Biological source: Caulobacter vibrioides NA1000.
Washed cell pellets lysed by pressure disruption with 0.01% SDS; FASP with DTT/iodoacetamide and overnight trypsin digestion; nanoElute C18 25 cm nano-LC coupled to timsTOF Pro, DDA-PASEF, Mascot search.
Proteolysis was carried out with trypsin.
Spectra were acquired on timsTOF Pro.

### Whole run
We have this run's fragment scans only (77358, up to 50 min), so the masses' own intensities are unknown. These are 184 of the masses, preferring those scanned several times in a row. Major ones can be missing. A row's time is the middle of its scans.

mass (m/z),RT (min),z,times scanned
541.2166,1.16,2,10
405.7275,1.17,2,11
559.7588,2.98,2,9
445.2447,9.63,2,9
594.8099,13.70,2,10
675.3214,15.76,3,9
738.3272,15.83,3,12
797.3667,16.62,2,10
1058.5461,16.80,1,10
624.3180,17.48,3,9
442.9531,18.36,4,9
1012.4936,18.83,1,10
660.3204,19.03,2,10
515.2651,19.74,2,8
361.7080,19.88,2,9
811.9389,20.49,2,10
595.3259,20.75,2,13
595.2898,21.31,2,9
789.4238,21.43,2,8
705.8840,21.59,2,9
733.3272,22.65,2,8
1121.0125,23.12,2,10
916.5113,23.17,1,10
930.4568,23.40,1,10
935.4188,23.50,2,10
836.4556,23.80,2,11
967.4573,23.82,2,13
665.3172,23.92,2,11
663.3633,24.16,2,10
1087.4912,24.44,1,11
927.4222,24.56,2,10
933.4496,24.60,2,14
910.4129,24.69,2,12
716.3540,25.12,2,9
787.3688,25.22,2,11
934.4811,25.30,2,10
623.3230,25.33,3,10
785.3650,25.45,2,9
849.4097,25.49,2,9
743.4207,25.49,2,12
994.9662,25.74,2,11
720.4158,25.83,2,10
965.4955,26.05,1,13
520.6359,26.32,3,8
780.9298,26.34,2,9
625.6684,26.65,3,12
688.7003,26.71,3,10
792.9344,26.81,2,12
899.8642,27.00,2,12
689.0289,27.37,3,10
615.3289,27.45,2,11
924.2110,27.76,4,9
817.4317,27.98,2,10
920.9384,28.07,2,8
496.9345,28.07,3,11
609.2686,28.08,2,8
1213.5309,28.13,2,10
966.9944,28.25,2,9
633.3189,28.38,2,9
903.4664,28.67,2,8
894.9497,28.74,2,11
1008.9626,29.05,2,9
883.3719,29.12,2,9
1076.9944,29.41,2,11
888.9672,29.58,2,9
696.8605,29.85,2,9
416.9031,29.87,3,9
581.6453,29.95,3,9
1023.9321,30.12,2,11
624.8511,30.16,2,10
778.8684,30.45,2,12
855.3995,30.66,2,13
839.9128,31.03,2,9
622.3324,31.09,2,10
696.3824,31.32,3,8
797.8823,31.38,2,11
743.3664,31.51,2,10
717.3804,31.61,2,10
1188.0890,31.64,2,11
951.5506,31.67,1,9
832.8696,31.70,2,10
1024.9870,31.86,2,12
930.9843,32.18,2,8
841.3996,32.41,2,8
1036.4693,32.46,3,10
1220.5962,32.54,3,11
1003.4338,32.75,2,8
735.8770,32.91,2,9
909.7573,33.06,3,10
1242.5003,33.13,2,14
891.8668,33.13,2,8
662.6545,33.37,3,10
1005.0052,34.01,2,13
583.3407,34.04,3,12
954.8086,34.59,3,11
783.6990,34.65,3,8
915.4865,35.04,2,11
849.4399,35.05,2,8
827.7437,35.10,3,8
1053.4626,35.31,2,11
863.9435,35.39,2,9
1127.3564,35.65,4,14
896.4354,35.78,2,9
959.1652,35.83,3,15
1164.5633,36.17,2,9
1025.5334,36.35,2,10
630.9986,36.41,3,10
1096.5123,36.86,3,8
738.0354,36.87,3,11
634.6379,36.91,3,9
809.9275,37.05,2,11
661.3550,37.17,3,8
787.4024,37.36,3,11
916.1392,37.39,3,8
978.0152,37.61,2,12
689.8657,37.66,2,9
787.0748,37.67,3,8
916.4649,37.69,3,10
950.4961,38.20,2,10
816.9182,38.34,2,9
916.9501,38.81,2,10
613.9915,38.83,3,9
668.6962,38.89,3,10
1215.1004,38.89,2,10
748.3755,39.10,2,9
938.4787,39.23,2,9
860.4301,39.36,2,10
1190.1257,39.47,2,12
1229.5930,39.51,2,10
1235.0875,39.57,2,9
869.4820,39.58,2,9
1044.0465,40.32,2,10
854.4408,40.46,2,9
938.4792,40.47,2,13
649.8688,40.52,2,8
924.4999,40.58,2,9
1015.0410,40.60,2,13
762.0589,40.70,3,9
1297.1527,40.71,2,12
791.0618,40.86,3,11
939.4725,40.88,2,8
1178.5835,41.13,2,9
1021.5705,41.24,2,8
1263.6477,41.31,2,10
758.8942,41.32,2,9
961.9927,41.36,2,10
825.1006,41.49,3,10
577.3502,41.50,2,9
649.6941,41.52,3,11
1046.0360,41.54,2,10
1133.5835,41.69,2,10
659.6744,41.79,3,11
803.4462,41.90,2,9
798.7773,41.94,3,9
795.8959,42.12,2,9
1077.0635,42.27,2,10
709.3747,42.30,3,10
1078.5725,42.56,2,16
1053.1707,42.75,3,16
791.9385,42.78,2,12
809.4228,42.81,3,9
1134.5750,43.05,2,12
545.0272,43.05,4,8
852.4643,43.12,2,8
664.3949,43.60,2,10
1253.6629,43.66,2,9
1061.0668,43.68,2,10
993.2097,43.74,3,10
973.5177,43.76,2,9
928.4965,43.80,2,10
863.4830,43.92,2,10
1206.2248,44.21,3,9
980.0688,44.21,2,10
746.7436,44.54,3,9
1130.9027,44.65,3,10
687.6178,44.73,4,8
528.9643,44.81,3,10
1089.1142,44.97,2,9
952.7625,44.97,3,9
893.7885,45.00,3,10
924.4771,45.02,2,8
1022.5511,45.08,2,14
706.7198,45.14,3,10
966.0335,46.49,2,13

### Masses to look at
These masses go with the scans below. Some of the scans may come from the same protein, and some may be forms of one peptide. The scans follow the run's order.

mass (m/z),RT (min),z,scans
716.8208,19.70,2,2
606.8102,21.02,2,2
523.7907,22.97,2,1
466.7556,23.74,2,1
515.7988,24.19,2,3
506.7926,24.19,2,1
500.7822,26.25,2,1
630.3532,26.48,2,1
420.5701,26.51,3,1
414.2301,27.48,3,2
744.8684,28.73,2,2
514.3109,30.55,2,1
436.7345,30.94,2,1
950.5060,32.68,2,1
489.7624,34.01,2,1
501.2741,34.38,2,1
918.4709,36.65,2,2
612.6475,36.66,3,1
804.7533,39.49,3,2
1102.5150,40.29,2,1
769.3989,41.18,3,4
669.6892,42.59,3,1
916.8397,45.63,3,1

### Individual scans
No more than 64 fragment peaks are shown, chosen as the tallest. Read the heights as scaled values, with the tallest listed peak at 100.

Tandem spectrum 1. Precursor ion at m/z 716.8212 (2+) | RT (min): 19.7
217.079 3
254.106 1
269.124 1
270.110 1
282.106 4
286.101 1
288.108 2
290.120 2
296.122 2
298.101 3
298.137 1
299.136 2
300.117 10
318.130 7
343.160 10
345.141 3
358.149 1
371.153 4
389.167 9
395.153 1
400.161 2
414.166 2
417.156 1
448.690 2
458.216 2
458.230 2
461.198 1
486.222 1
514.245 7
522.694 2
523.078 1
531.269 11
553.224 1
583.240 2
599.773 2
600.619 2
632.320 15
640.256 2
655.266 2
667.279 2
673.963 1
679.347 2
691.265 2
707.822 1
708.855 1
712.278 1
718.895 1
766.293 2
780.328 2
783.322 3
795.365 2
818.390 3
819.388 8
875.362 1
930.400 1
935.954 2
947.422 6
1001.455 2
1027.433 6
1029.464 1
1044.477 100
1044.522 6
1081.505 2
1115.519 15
Identified fragments: y4 531.27, y5 +T 632.32, y7 +GE 818.39, y8 +E 947.42, y9 +P 1044.48, y10 +A 1115.52, b2 +TD 217.08, b3 +T 318.13, b4 +A 389.17, b5 +P 486.22, y4-NH3 514.25, y8-NH3 930.40, y9-NH3 1027.43, y11-H2O²⁺ 599.77, b3-H2O 300.12, b4-H2O 371.15, b8-H2O 783.32, p-H2O²⁺ 707.82
First choice: TDTAPEGETPMQR
Match probability: 99%

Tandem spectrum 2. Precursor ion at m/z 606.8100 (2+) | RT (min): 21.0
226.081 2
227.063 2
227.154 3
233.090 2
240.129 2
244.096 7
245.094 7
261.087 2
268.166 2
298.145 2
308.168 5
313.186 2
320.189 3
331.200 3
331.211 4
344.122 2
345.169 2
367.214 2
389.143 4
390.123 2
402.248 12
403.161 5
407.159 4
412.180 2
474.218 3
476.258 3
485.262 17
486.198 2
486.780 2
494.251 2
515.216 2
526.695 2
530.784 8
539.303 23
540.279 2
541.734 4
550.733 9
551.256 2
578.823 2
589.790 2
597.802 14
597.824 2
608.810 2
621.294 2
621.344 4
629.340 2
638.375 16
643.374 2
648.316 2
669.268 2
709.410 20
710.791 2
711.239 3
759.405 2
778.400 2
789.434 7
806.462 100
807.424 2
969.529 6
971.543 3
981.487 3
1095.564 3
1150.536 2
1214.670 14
Identified fragments: y3 +VGR 331.21, y4 +A 402.25, y5 +H 539.30, y6 +V 638.38, y7 +A 709.41, y8 +P 806.46, y9 +Y 969.53, y9²⁺ 485.26, b2 +EN 244.10, b3 +Y 407.16, b9 981.49, y6-NH3 621.34, y8-NH3 789.43, b2-H2O 226.08, b2-NH3 227.06, b3-H2O 389.14, b3-NH3 390.12, b4-H2O 486.20, p-H2O²⁺ 597.80, int(PAV) 268.17
First choice: ENYPAVHAVGR
Match probability: 99%

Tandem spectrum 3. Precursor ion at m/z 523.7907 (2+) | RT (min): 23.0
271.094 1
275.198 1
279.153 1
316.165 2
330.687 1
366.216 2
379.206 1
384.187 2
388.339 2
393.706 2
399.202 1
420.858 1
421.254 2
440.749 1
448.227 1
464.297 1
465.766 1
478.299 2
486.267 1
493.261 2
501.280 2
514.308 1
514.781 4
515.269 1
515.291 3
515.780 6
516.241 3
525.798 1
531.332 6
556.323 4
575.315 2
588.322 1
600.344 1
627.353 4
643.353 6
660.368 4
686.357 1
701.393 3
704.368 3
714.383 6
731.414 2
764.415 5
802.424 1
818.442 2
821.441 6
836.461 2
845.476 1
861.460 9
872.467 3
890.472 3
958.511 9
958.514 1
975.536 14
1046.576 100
Identified fragments: y4 531.33, y5 +E 660.37, y5²⁺ 330.69, y6 +A 731.41, y6²⁺ 366.22, y8 +PF 975.54, b3 +APF 316.17, b5 +AE 516.24, b8 +SLR 872.47, y4-NH3 514.31, y5-NH3 643.35, y6-NH3 714.38, y7-NH3 861.46, y8-NH3 958.51, p-H2O²⁺ 514.78, p-NH3²⁺ 515.27, p 1046.58, int(ESLR) 486.27
First choice: APFAESLRR
Match probability: 98%
Probable second peptide in the scan: ILGHANLPGR/2 at m/z 524.31, with b4 421.25, y6 627.35, y7 764.42, y8 821.44

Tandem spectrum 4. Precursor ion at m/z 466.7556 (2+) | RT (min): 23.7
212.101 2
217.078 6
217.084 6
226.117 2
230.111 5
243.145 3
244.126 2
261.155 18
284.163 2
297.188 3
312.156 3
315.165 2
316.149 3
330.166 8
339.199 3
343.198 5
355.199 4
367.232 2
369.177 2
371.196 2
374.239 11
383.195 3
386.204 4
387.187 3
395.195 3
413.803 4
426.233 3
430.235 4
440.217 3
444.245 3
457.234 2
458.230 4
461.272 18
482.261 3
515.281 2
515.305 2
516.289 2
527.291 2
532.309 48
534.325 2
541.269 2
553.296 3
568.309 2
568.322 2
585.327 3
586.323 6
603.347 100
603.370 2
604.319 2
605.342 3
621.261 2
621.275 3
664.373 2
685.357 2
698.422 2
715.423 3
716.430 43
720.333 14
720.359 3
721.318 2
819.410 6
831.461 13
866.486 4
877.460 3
Identified fragments: y2 +NK 261.16, y3 +L 374.24, y4 +S 461.27, y5 +A 532.31, y6 +A 603.35, y7 +I 716.43, y8 +D 831.46, b2 +TD 217.08, b3 +I 330.17, y2-H2O 243.15, y2-NH3 244.13, y4-NH3 444.25, y5-NH3 515.28, y6-NH3 586.32, y7-H2O 698.42, b3-H2O 312.16, b4-H2O 383.20, int(SLN) 315.17, int(IAAS) 343.20, int(ASLN) 386.20
First choice: TDIAASLNK
Match probability: 99%

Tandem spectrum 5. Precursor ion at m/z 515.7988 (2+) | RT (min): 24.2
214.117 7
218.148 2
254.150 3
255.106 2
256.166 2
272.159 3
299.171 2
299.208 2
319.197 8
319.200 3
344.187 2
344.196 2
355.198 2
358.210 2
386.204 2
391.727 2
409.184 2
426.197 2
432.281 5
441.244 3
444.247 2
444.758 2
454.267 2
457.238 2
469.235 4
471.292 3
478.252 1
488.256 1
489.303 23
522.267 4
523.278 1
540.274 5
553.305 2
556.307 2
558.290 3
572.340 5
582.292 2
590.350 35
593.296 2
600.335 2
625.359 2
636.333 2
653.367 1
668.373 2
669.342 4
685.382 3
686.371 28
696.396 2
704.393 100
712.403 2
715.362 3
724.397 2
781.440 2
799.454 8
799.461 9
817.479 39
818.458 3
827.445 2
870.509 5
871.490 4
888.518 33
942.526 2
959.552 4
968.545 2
Identified fragments: y2 +AK 218.15, y3 +T 319.20, y4 +L 432.28, y5 +G 489.30, y6 +T 590.35, y7 +N 704.39, y8 +L 817.48, y9 +A 888.52, y9²⁺ 444.76, y10 +A 959.55, b3 +AAA 214.12, b5 +LN 441.24, b8 +TGL 712.40, y5-H2O 471.29, y6-H2O 572.34, y7-NH3²⁺ 344.19, y8-H2O 799.46, y9-H2O 870.51, y9-NH3 871.49, y10-NH3 942.53, b7-NH3 582.29, int(TGL-H2O) 254.15, int(AAL) 256.17, int(TGL) 272.16, int(ALN) 299.17, int(LNTG) 386.20
First choice: AAALNTGLTAK
Match probability: 99%

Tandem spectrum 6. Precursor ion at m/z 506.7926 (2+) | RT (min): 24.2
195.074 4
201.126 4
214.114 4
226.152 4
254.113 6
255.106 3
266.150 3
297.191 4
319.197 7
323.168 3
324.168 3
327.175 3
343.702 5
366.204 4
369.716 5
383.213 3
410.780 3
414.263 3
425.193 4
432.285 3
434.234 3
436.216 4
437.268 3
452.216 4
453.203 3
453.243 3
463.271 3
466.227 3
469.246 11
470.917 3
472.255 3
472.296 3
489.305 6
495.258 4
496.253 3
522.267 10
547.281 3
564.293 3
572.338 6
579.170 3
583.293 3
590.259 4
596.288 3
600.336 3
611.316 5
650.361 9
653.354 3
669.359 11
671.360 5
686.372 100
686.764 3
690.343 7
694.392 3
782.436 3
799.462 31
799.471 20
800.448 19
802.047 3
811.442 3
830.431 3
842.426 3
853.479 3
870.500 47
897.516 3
Relative to scan 5, this peptide measures about 18.01 Da lighter. Shared peaks include scan 5's b3, y3, y4 and y5. Moved by the same mass: scan 5's b8 to 694.39, y6 to 572.34, y7 to 686.37, y8 to 799.47, y9 to 870.50.
Identified fragments: y3 +TAK 319.20, y4 +L 432.29, y5 +G 489.31, y6 +T(-h2o) 572.34, y7 +N 686.37, y8 +L 799.47, y9 +A 870.50, b3 +AAA 214.11, b8 694.39, y2-NH3 201.13, y4-H2O 414.26, y7-NH3 669.36, y8-NH3 782.44, y9-NH3 853.48, int(NT(-h2o)G) 255.11
First choice: AAALNT(-h2o)GLTAK
Match probability: 90%

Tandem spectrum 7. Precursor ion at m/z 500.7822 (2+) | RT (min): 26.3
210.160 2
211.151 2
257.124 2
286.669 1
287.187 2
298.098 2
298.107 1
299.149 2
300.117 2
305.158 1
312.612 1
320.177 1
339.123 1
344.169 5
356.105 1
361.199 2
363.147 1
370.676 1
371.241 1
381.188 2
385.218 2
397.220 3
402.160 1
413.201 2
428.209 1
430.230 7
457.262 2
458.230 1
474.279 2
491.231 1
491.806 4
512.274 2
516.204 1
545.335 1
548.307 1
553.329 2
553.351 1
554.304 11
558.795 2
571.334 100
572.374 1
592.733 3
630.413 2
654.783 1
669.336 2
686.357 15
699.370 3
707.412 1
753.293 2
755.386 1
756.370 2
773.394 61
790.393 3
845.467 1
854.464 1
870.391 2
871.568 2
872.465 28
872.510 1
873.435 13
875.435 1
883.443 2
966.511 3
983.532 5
Identified fragments: y2 +WR 361.20, y3 +L 474.28, y4 +P 571.33, y5 +D 686.36, y6 +S 773.39, y7 +V 872.47, b4 430.23, y2-NH3 344.17, y3-NH3 457.26, y4-NH3 554.30, y5-NH3 669.34, y6-H2O 755.39, y6-NH3 756.37, y7-H2O 854.46, b2-H2O 210.16, b4-NH3 413.20, int(SDP) 300.12, int(PLW) 397.22
First choice: KVSDPLWR
Match probability: 99%

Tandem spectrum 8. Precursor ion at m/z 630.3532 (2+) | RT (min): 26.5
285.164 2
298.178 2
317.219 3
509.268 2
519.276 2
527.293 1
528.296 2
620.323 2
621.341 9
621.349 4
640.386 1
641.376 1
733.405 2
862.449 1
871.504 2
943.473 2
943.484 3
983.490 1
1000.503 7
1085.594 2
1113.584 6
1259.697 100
Identified fragments: y3 +GLK 317.22, y5 +SD 519.28, y6 +T 620.32, y7 +I 733.41, y8 +E 862.45, b2 +QR 285.16, b4 +LE 527.29, b8 943.48, b9 +G 1000.50, b10 +L 1113.58, b9-NH3 983.49, a10 1085.59, p-H2O²⁺ 621.35, p 1259.70
First choice: QRLEITSDGLK
Match probability: 99%

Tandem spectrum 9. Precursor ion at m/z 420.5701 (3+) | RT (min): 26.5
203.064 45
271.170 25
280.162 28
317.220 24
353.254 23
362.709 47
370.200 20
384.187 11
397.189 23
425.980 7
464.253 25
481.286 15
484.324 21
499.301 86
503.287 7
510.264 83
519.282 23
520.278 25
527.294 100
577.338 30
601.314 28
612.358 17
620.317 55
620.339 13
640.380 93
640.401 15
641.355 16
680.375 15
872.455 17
The same neutral mass as scan 8, at another charge and at about the same time. Recurring here: scan 8's b4, y3, y5 and y6.
Identified fragments: y3 +GLK 317.22, y5 +SD 519.28, y6 +T 620.32, b4 527.29, b5 +I 640.38, b4-NH3 510.26, b6-NH3²⁺ 362.71, a4 499.30
First choice: QRLEITSDGLK
Match probability: 90%

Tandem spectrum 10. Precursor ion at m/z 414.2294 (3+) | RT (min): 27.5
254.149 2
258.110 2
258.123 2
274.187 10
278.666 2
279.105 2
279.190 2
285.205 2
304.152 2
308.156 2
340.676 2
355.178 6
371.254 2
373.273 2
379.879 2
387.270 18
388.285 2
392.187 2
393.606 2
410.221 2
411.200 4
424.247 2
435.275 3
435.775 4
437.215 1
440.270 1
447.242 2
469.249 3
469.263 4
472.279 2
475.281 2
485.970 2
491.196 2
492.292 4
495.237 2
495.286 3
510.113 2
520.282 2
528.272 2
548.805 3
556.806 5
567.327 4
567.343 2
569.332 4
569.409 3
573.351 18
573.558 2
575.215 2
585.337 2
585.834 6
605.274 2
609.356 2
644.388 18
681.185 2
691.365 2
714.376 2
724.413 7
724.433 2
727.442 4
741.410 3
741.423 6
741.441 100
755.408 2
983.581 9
Identified fragments: y2 +VR 274.19, y3 +L 387.27, y4 +W 573.35, y5 +A 644.39, y6 +P 741.44, y7²⁺ +K 435.28, y9 +GG 983.58, y9²⁺ 492.29, y10²⁺ +E 556.81, b3 +AGE 258.11, y4-NH3²⁺ 278.67, y6-NH3 724.41, int(AW) 258.12, int(PAW) 355.18, int(PAWLV) 567.33
First choice: AGEGGKPAWLVR
Match probability: 99%

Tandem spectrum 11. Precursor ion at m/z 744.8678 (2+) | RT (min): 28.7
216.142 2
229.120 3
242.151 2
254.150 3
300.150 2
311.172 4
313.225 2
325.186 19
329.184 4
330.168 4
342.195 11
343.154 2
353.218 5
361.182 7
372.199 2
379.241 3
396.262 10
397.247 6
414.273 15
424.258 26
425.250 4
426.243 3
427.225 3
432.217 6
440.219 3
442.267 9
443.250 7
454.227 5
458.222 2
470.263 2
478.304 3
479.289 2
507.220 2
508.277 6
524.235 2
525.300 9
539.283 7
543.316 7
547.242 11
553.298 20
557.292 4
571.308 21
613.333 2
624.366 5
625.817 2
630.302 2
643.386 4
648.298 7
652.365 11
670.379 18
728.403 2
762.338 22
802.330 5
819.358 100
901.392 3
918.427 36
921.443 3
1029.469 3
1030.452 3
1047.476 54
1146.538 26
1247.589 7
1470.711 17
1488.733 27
Identified fragments: y3 +EGR 361.18, y4 +A 432.22, y5 +D 547.24, y6 +T 648.30, y7 +N 762.34, y8 +G 819.36, y9 +V 918.43, y10 +E 1047.48, y10²⁺ 524.24, y11 +V 1146.54, y12 +T 1247.59, b3 +AGL 242.15, b5 +TV 442.27, b6 +E 571.31, b7 +V 670.38, y8-NH3 802.33, y9-NH3 901.39, y10-H2O 1029.47, y10-NH3 1030.45, b4-H2O 325.19, b5-H2O 424.26, b6-H2O 553.30, b7-H2O 652.37, a5 414.27, a6 543.32, p 1488.73, int(VE) 229.12, int(TVE) 330.17, int(LTVE) 443.25
First choice: AGLTVEVGNTDAEGR
Match probability: 99%

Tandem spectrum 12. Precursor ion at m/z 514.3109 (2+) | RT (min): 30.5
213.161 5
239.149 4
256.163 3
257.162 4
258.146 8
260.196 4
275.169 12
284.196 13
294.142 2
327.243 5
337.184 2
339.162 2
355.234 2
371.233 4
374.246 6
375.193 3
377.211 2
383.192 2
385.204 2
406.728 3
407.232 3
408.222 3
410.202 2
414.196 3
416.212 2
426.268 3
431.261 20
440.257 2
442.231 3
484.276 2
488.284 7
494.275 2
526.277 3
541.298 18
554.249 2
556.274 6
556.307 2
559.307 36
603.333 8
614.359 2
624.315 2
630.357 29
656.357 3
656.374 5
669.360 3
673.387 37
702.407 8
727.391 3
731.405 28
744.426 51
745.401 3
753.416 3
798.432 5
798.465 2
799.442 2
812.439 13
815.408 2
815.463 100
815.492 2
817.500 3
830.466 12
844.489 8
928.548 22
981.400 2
Identified fragments: y2 +QK 275.17, y4 +GV 431.26, y6 +LE 673.39, y7 +A 744.43, y8 +A 815.46, y9 +L 928.55, b2 +VL 213.16, b3 +A 284.20, b4 +A 355.23, y2-H2O 257.16, y2-NH3 258.15, y6-NH3 656.36, y7-NH3 727.39, y8-NH3 798.43, int(LAA) 256.16, int(EGVQ) 414.20, y8-NH3 M+1 799.44
First choice: VLAALEGVQK
Match probability: 99%
Probable second peptide in the scan: VVQVVEDLK/2 at m/z 514.80, with y2 260.20, b4 426.27, y5 603.33, y6 702.41, y7 830.47

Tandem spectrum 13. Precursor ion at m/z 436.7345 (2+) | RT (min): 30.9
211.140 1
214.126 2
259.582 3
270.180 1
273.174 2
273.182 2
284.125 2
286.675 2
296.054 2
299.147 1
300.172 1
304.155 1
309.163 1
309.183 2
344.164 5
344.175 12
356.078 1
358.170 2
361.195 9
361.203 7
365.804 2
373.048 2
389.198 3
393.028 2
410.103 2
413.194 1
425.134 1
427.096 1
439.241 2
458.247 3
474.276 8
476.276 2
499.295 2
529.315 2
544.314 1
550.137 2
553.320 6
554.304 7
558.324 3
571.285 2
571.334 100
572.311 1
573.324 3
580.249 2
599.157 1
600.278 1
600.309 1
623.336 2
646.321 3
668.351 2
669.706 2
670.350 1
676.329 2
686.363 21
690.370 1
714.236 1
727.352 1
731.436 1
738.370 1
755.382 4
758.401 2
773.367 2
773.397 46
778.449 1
Relative to scan 7, this peptide measures about 128.10 Da lighter. Shared peaks include scan 7's y2, y3, y4, y5 and y6.
Identified fragments: y2 +WR 361.20, y3 +L 474.28, y4 +P 571.33, y5 +D 686.36, y6 +S 773.40, y2-NH3 344.18, y4-H2O 553.32, y4-NH3 554.30, y5-H2O 668.35, y6-H2O 755.38, b3-H2O 284.13, int(LW) 300.17
First choice: VSDPLWR
Match probability: 99%

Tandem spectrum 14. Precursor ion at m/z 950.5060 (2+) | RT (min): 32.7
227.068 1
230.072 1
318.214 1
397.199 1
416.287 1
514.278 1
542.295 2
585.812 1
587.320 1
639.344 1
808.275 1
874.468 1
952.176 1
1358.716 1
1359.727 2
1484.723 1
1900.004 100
Identified fragments: y4 416.29, y14 1358.72, b6 542.30, b7 +P 639.34, b11²⁺ 514.28, b16 1484.72, p 1900.00, y14 M+1 1359.73
First choice: ALDGGKPSTSLAAAEDVVAK
Match probability: 60%

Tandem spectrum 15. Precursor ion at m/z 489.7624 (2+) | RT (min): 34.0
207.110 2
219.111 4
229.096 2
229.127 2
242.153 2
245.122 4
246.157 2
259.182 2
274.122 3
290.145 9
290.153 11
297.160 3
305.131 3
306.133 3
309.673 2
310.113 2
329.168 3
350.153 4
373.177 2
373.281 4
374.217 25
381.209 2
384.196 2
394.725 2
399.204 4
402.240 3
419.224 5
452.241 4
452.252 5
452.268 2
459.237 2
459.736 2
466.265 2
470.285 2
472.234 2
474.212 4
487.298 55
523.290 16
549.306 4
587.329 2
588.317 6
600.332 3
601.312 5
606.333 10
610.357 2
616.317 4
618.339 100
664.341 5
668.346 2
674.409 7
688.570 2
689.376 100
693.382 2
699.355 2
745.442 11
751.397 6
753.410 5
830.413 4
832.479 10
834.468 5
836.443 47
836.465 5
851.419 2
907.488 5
Identified fragments: y2 +AR 246.16, y3 +Q 374.22, y4 +L 487.30, y5 +M 618.34, y5²⁺ 309.67, y6 +A 689.38, y7 +F 836.44, y8 +A 907.49, b3 +AAF 290.15, y2-NH3 229.13, y5-NH3 601.31, b5-H2O 474.21, int(AF) 219.11, int(FAM) 350.15
First choice: AAFAMLQAR
Match probability: 99%
Probable second peptide in the scan: MKDLVGADIAAAYK/3 at m/z 489.26, with y4 452.25, y5 523.29, y7 751.40, b8 830.41

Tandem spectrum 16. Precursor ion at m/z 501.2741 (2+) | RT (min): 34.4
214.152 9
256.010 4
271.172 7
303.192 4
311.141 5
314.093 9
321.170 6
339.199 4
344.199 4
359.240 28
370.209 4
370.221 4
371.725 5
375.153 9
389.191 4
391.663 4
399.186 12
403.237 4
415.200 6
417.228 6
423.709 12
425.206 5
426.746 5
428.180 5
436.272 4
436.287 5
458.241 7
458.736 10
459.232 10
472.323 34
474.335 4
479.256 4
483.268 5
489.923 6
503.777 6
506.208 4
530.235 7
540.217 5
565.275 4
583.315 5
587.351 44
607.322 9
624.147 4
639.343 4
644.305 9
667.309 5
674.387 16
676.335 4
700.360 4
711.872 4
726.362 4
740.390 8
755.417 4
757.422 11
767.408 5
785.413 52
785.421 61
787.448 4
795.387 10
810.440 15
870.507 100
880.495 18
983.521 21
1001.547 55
Identified fragments: y3 +ALR 359.24, y4 +L 472.32, y5 +D 587.35, y6 +S 674.39, y7 +T(-h2o) 757.42, y8 +L 870.51, b4 415.20, b5 +D 530.24, y2-NH3 271.17, y7-NH3 740.39, y7-H2O²⁺ 370.21, y8-H2O²⁺ 426.75, p 1001.55, int(LT(-h2o)SD) 399.19
First choice: MLT(-h2o)SDLALR
Match probability: 90%

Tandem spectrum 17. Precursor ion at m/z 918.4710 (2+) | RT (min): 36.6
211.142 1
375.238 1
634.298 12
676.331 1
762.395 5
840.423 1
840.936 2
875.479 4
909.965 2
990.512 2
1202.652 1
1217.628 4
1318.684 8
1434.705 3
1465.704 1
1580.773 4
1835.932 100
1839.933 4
Identified fragments: y6 634.30, y7 +K 762.40, y8 +I 875.48, y9 +D 990.51, y12 +GGL 1217.63, y13 +T 1318.68, y15 +FD 1580.77, y16²⁺ +V 840.42, b7 676.33, b12 1202.65, p-NH3²⁺ 909.97, p 1835.93
First choice: GVVFDTGGLDIKPSSGMR
Match probability: 75%
Also possible: GVVFDTGGLDIKPSAGM(ox)R (25%)

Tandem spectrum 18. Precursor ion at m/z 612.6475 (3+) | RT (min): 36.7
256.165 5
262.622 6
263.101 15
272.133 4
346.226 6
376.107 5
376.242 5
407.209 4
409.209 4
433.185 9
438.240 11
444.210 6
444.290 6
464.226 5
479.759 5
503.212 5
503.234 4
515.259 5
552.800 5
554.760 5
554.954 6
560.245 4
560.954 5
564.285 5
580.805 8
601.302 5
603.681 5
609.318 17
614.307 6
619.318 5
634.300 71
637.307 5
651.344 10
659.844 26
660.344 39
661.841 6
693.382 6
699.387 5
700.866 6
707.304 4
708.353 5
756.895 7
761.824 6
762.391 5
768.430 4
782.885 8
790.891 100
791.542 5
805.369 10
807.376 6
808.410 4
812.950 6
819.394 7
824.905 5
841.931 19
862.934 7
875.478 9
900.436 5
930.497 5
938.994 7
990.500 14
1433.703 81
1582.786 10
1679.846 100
Identified fragments: y6 634.30, y7 +K 762.39, y8 +I 875.48, y8²⁺ 438.24, y9 +D 990.50, y11²⁺ +GL 580.81, y12²⁺ +G 609.32, y13²⁺ +T 659.84, y14 +D 1433.70, y15²⁺ +F 790.89, y16 +V 1679.85, b3 +GVV 256.17, b6 +FDT 619.32, y4-NH3 433.19, y14-H2O²⁺ 708.35, b6-H2O 601.30, b16-H2O²⁺ 756.90, int(FD) 263.10, y13²⁺ M+1 660.34
First choice: GVVFDTGGLDIKPSSGMR
Match probability: 80%
Also possible: GVVFDTGGLDIKPSAGM(ox)R (20%)

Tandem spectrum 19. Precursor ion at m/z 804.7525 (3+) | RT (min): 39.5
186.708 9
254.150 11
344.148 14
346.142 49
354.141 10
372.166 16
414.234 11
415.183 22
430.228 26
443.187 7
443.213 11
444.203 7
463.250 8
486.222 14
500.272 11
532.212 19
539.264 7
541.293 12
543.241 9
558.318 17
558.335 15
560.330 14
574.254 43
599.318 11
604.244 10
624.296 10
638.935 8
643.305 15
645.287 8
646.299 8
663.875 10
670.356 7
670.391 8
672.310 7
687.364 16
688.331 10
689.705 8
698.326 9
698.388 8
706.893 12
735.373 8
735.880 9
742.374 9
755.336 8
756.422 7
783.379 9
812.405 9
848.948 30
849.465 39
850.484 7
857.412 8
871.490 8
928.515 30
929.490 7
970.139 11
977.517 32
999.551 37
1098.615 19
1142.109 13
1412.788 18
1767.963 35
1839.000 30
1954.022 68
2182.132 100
Identified fragments: y4 430.23, y5 +K 558.32, y6 +E 687.36, y8 +AL 871.49, y9 +G 928.52, y10 +A 999.55, y10²⁺ 500.27, y11 +V 1098.62, y15 1412.79, y15²⁺ 706.89, y16²⁺ +V 756.42, y19²⁺ +GGA 848.95, y20 +A 1767.96, y21 +A 1839.00, y22 +D 1954.02, y22²⁺ 977.52, y23³⁺ +L 689.71, y24 +D 2182.13, b3 +MVD 346.14, b5 +LD 574.25, b6 +A 645.29, y5-NH3 541.29, y15-NH3²⁺ 698.39, b7-H2O 698.33, b8-H2O 755.34, int(DLD) 344.15, int(DLDA) 415.18, int(VDLD) 443.21
First choice: MVDLDAAGGAVSGGLVAGALEKPEGK
Match probability: 99%

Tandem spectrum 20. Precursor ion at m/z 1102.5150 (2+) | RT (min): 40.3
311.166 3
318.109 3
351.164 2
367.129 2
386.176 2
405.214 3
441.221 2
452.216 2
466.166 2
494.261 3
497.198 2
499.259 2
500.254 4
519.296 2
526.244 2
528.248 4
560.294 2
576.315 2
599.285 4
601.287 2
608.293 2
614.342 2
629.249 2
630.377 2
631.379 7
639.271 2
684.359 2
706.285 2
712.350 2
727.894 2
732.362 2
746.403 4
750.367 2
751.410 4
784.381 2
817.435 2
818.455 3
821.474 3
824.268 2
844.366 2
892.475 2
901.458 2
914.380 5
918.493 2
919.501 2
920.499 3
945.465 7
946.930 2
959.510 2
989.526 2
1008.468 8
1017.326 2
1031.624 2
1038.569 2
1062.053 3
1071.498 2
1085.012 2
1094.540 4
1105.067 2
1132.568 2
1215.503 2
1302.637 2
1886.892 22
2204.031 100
Identified fragments: y3 +TQ(deam)R 405.21, y5 +LL 631.38, y6 +D 746.40, y7 +A 817.44, y8 +T 918.49, y9 +A 989.53, y18 1886.89, b3 +DAM 318.11, b5 +PI 528.25, b6 +A 599.29, b9 +DEA 914.38, b12 +GDE 1215.50, y5-NH3 614.34, y8-NH3 901.46, y11-H2O²⁺ 608.29, a5 500.25, y8 M+1 919.50
First choice: DAMPIADEAGDEATADLLTQ(deam)R
Match probability: 85%

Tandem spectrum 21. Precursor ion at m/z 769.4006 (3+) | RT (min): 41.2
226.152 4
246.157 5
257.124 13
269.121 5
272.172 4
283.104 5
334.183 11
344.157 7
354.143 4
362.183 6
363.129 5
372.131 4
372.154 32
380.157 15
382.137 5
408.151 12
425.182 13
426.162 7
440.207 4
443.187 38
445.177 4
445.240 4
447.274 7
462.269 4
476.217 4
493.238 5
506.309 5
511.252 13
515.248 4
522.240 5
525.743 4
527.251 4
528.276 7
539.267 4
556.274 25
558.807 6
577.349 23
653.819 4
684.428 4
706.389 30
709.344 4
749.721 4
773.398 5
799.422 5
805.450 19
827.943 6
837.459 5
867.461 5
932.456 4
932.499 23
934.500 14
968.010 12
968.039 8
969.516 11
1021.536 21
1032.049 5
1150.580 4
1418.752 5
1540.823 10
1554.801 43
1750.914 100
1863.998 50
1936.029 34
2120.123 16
Identified fragments: y2 +AR 246.16, y4 +FL 506.31, y5 +A 577.35, y6 +E 706.39, y7 +V 805.45, y8 +E 934.50, y9 +S 1021.54, y10 +E 1150.58, y14 1554.80, y16 +PV 1750.91, y17 +I 1864.00, y17²⁺ 932.50, y18²⁺ +A 968.01, y19²⁺ +Q 1032.05, y20 +G 2120.12, b4 372.15, b5 +A 443.19, b6 +I 556.27, y16-NH3²⁺ 867.46, b4-H2O 354.14, b5-H2O 425.18, b5-NH3 426.16, a4 344.16, a6 528.28, int(GQA) 257.12, int(IPVH) 447.27
First choice: ADGQAIPVHPVAESEVEAFLAR
Match probability: 99%

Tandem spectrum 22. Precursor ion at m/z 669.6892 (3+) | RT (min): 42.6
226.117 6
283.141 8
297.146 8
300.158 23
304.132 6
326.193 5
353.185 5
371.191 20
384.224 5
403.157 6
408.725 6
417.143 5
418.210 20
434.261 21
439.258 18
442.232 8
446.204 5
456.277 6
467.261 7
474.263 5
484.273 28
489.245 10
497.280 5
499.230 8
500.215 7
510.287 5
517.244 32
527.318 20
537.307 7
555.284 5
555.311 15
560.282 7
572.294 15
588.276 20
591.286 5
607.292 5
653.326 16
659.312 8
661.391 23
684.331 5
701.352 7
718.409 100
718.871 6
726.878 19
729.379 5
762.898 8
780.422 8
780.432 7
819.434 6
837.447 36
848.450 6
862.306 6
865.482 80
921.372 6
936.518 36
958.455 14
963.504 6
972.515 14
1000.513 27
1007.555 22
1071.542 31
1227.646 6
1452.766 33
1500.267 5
Identified fragments: y4 434.26, y6 +NL 661.39, y7 +G 718.41, y8 +F 865.48, y9 +A 936.52, y10 +A 1007.56, y12 +GY 1227.65, y14 +PQ 1452.77, y14²⁺ 726.88, b4 371.19, b5 +L 484.27, b6 +A 555.31, b8 +PQ 780.42, b9 +G 837.45, b10 +Y 1000.51, b11 +A 1071.54, y8-NH3 848.45, b4-H2O 353.19, b6-H2O 537.31, b9-H2O 819.43, a6 527.32, a10 972.52, int(PQ) 226.12, int(PQG) 283.14, int(LGE) 300.16, int(PQGY) 446.20, int(PQGYA) 517.24, int(PQGYAA) 588.28
First choice: ALGELAPQGYAAFGNLSSLK
Match probability: 99%

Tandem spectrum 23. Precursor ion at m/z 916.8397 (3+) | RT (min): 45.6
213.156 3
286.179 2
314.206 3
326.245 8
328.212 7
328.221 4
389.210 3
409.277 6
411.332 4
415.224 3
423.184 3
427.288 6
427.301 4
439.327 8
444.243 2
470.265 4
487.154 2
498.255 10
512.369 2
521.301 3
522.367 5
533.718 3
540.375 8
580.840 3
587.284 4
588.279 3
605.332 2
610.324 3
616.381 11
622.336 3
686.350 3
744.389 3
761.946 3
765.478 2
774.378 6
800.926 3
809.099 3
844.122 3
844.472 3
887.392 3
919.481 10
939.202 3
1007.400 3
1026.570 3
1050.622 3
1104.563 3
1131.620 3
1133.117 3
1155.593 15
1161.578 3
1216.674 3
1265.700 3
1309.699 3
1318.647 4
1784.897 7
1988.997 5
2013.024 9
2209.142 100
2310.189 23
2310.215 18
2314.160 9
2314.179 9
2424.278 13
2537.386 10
Identified fragments: y5 616.38, y9²⁺ 521.30, y11²⁺ +AM 622.34, y17 1784.90, y19 +VE 2013.02, y21 +PV 2209.14, y22 +T 2310.19, y22²⁺ 1155.59, b2 +LV 213.16, b3 +I 326.25, b4 +L 439.33, b5 +T 540.38, y25-NH3²⁺ 1309.70, b5-H2O 522.37, a4 411.33, int(ILT) 328.22, int(VILT) 427.29, int(PVVENA) 610.32
First choice: LVILTPVVENAIAGDAMRPGDVLQTR
Match probability: 90%

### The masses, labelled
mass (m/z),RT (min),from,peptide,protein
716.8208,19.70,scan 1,TDTAPEGETPMQR,Uncharacterized protein (A0A0H3C8K8)
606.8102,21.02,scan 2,ENYPAVHAVGR,Leucyl aminopeptidase (A0A0H3CDR6)
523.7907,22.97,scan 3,APFAESLRR,Heme chaperone-apocytochrome heme-lyase (A0A0H3CBM0)
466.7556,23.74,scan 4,TDIAASLNK,Non-specific DNA-binding protein Dps/iron-binding ferritin-like antioxidant protein/ferroxidase (A0A0H3CBW7)
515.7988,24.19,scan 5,AAALNTGLTAK,Non-specific DNA-binding protein Dps/iron-binding ferritin-like antioxidant protein/ferroxidase (A0A0H3CBW7)
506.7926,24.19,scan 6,AAALNT(-h2o)GLTAK,Non-specific DNA-binding protein Dps/iron-binding ferritin-like antioxidant protein/ferroxidase (A0A0H3CBW7)
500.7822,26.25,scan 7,KVSDPLWR,Leucyl aminopeptidase (A0A0H3CDR6)
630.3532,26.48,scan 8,QRLEITSDGLK,Zinc ribbon domain protein (A0A0H3CA43)
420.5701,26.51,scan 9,QRLEITSDGLK,Zinc ribbon domain protein (A0A0H3CA43)
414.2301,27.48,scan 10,AGEGGKPAWLVR,Heme chaperone-apocytochrome heme-lyase (A0A0H3CBM0)
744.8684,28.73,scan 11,AGLTVEVGNTDAEGR,Leucyl aminopeptidase (A0A0H3CDR6)
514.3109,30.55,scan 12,VLAALEGVQK,katG
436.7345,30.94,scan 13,VSDPLWR,Leucyl aminopeptidase (A0A0H3CDR6)
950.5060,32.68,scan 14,ALDGGKPSTSLAAAEDVVAK (uncertain),"Zinc ribbon domain protein (A0A0H3CA43), if the peptide is right"
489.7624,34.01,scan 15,AAFAMLQAR,Leucyl aminopeptidase (A0A0H3CDR6)
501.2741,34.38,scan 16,MLT(-h2o)SDLALR,katG
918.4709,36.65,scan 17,GVVFDTGGLDIKPSSGMR (uncertain),"Leucyl aminopeptidase (A0A0H3CDR6), if the peptide is right"
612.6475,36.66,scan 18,GVVFDTGGLDIKPSSGMR (uncertain),"Leucyl aminopeptidase (A0A0H3CDR6), if the peptide is right"
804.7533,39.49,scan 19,MVDLDAAGGAVSGGLVAGALEKPEGK,Zinc ribbon domain protein (A0A0H3CA43)
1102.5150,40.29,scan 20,DAMPIADEAGDEATADLLTQ(deam)R,Non-specific DNA-binding protein Dps/iron-binding ferritin-like antioxidant protein/ferroxidase (A0A0H3CBW7)
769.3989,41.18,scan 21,ADGQAIPVHPVAESEVEAFLAR,Leucyl aminopeptidase (A0A0H3CDR6)
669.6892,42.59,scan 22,ALGELAPQGYAAFGNLSSLK,Non-specific DNA-binding protein Dps/iron-binding ferritin-like antioxidant protein/ferroxidase (A0A0H3CBW7)
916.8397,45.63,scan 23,LVILTPVVENAIAGDAMRPGDVLQTR,Leucyl aminopeptidase (A0A0H3CDR6)

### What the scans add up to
- Scans 2, 7, 11, 13, 15, 21 and 23: 7 peptides of Leucyl aminopeptidase (CCNA_03032, A0A0H3CDR6). These scans cover residues 12-33, 194-204, 278-318, 374-381 and 455-463 of its 466 residues. Scans 17 and 18 may belong here too.
- Scans 3 and 10: 2 peptides of Heme chaperone-apocytochrome heme-lyase (CCNA_02848, A0A0H3CBM0). These scans cover residues 477-485 and 606-617 of its 660 residues.
- Scans 4, 5, 6, 20 and 22: 4 peptides of Non-specific DNA-binding protein Dps/iron-binding ferritin-like antioxidant protein/ferroxidase (CCNA_02966, A0A0H3CBW7). These scans cover residues 2-12, 15-23, 74-93 and 121-141 of its 159 residues.
- Scans 8, 9 and 19: 2 peptides of Zinc ribbon domain protein (CCNA_02211, A0A0H3CA43). These scans cover residues 1-26 and 183-193 of its 380 residues. Scan 14 may belong here too.
- Scans 12 and 16: 2 peptides of Catalase-peroxidase (katG, O31066). These scans cover residues 364-372 and 503-512 of its 727 residues.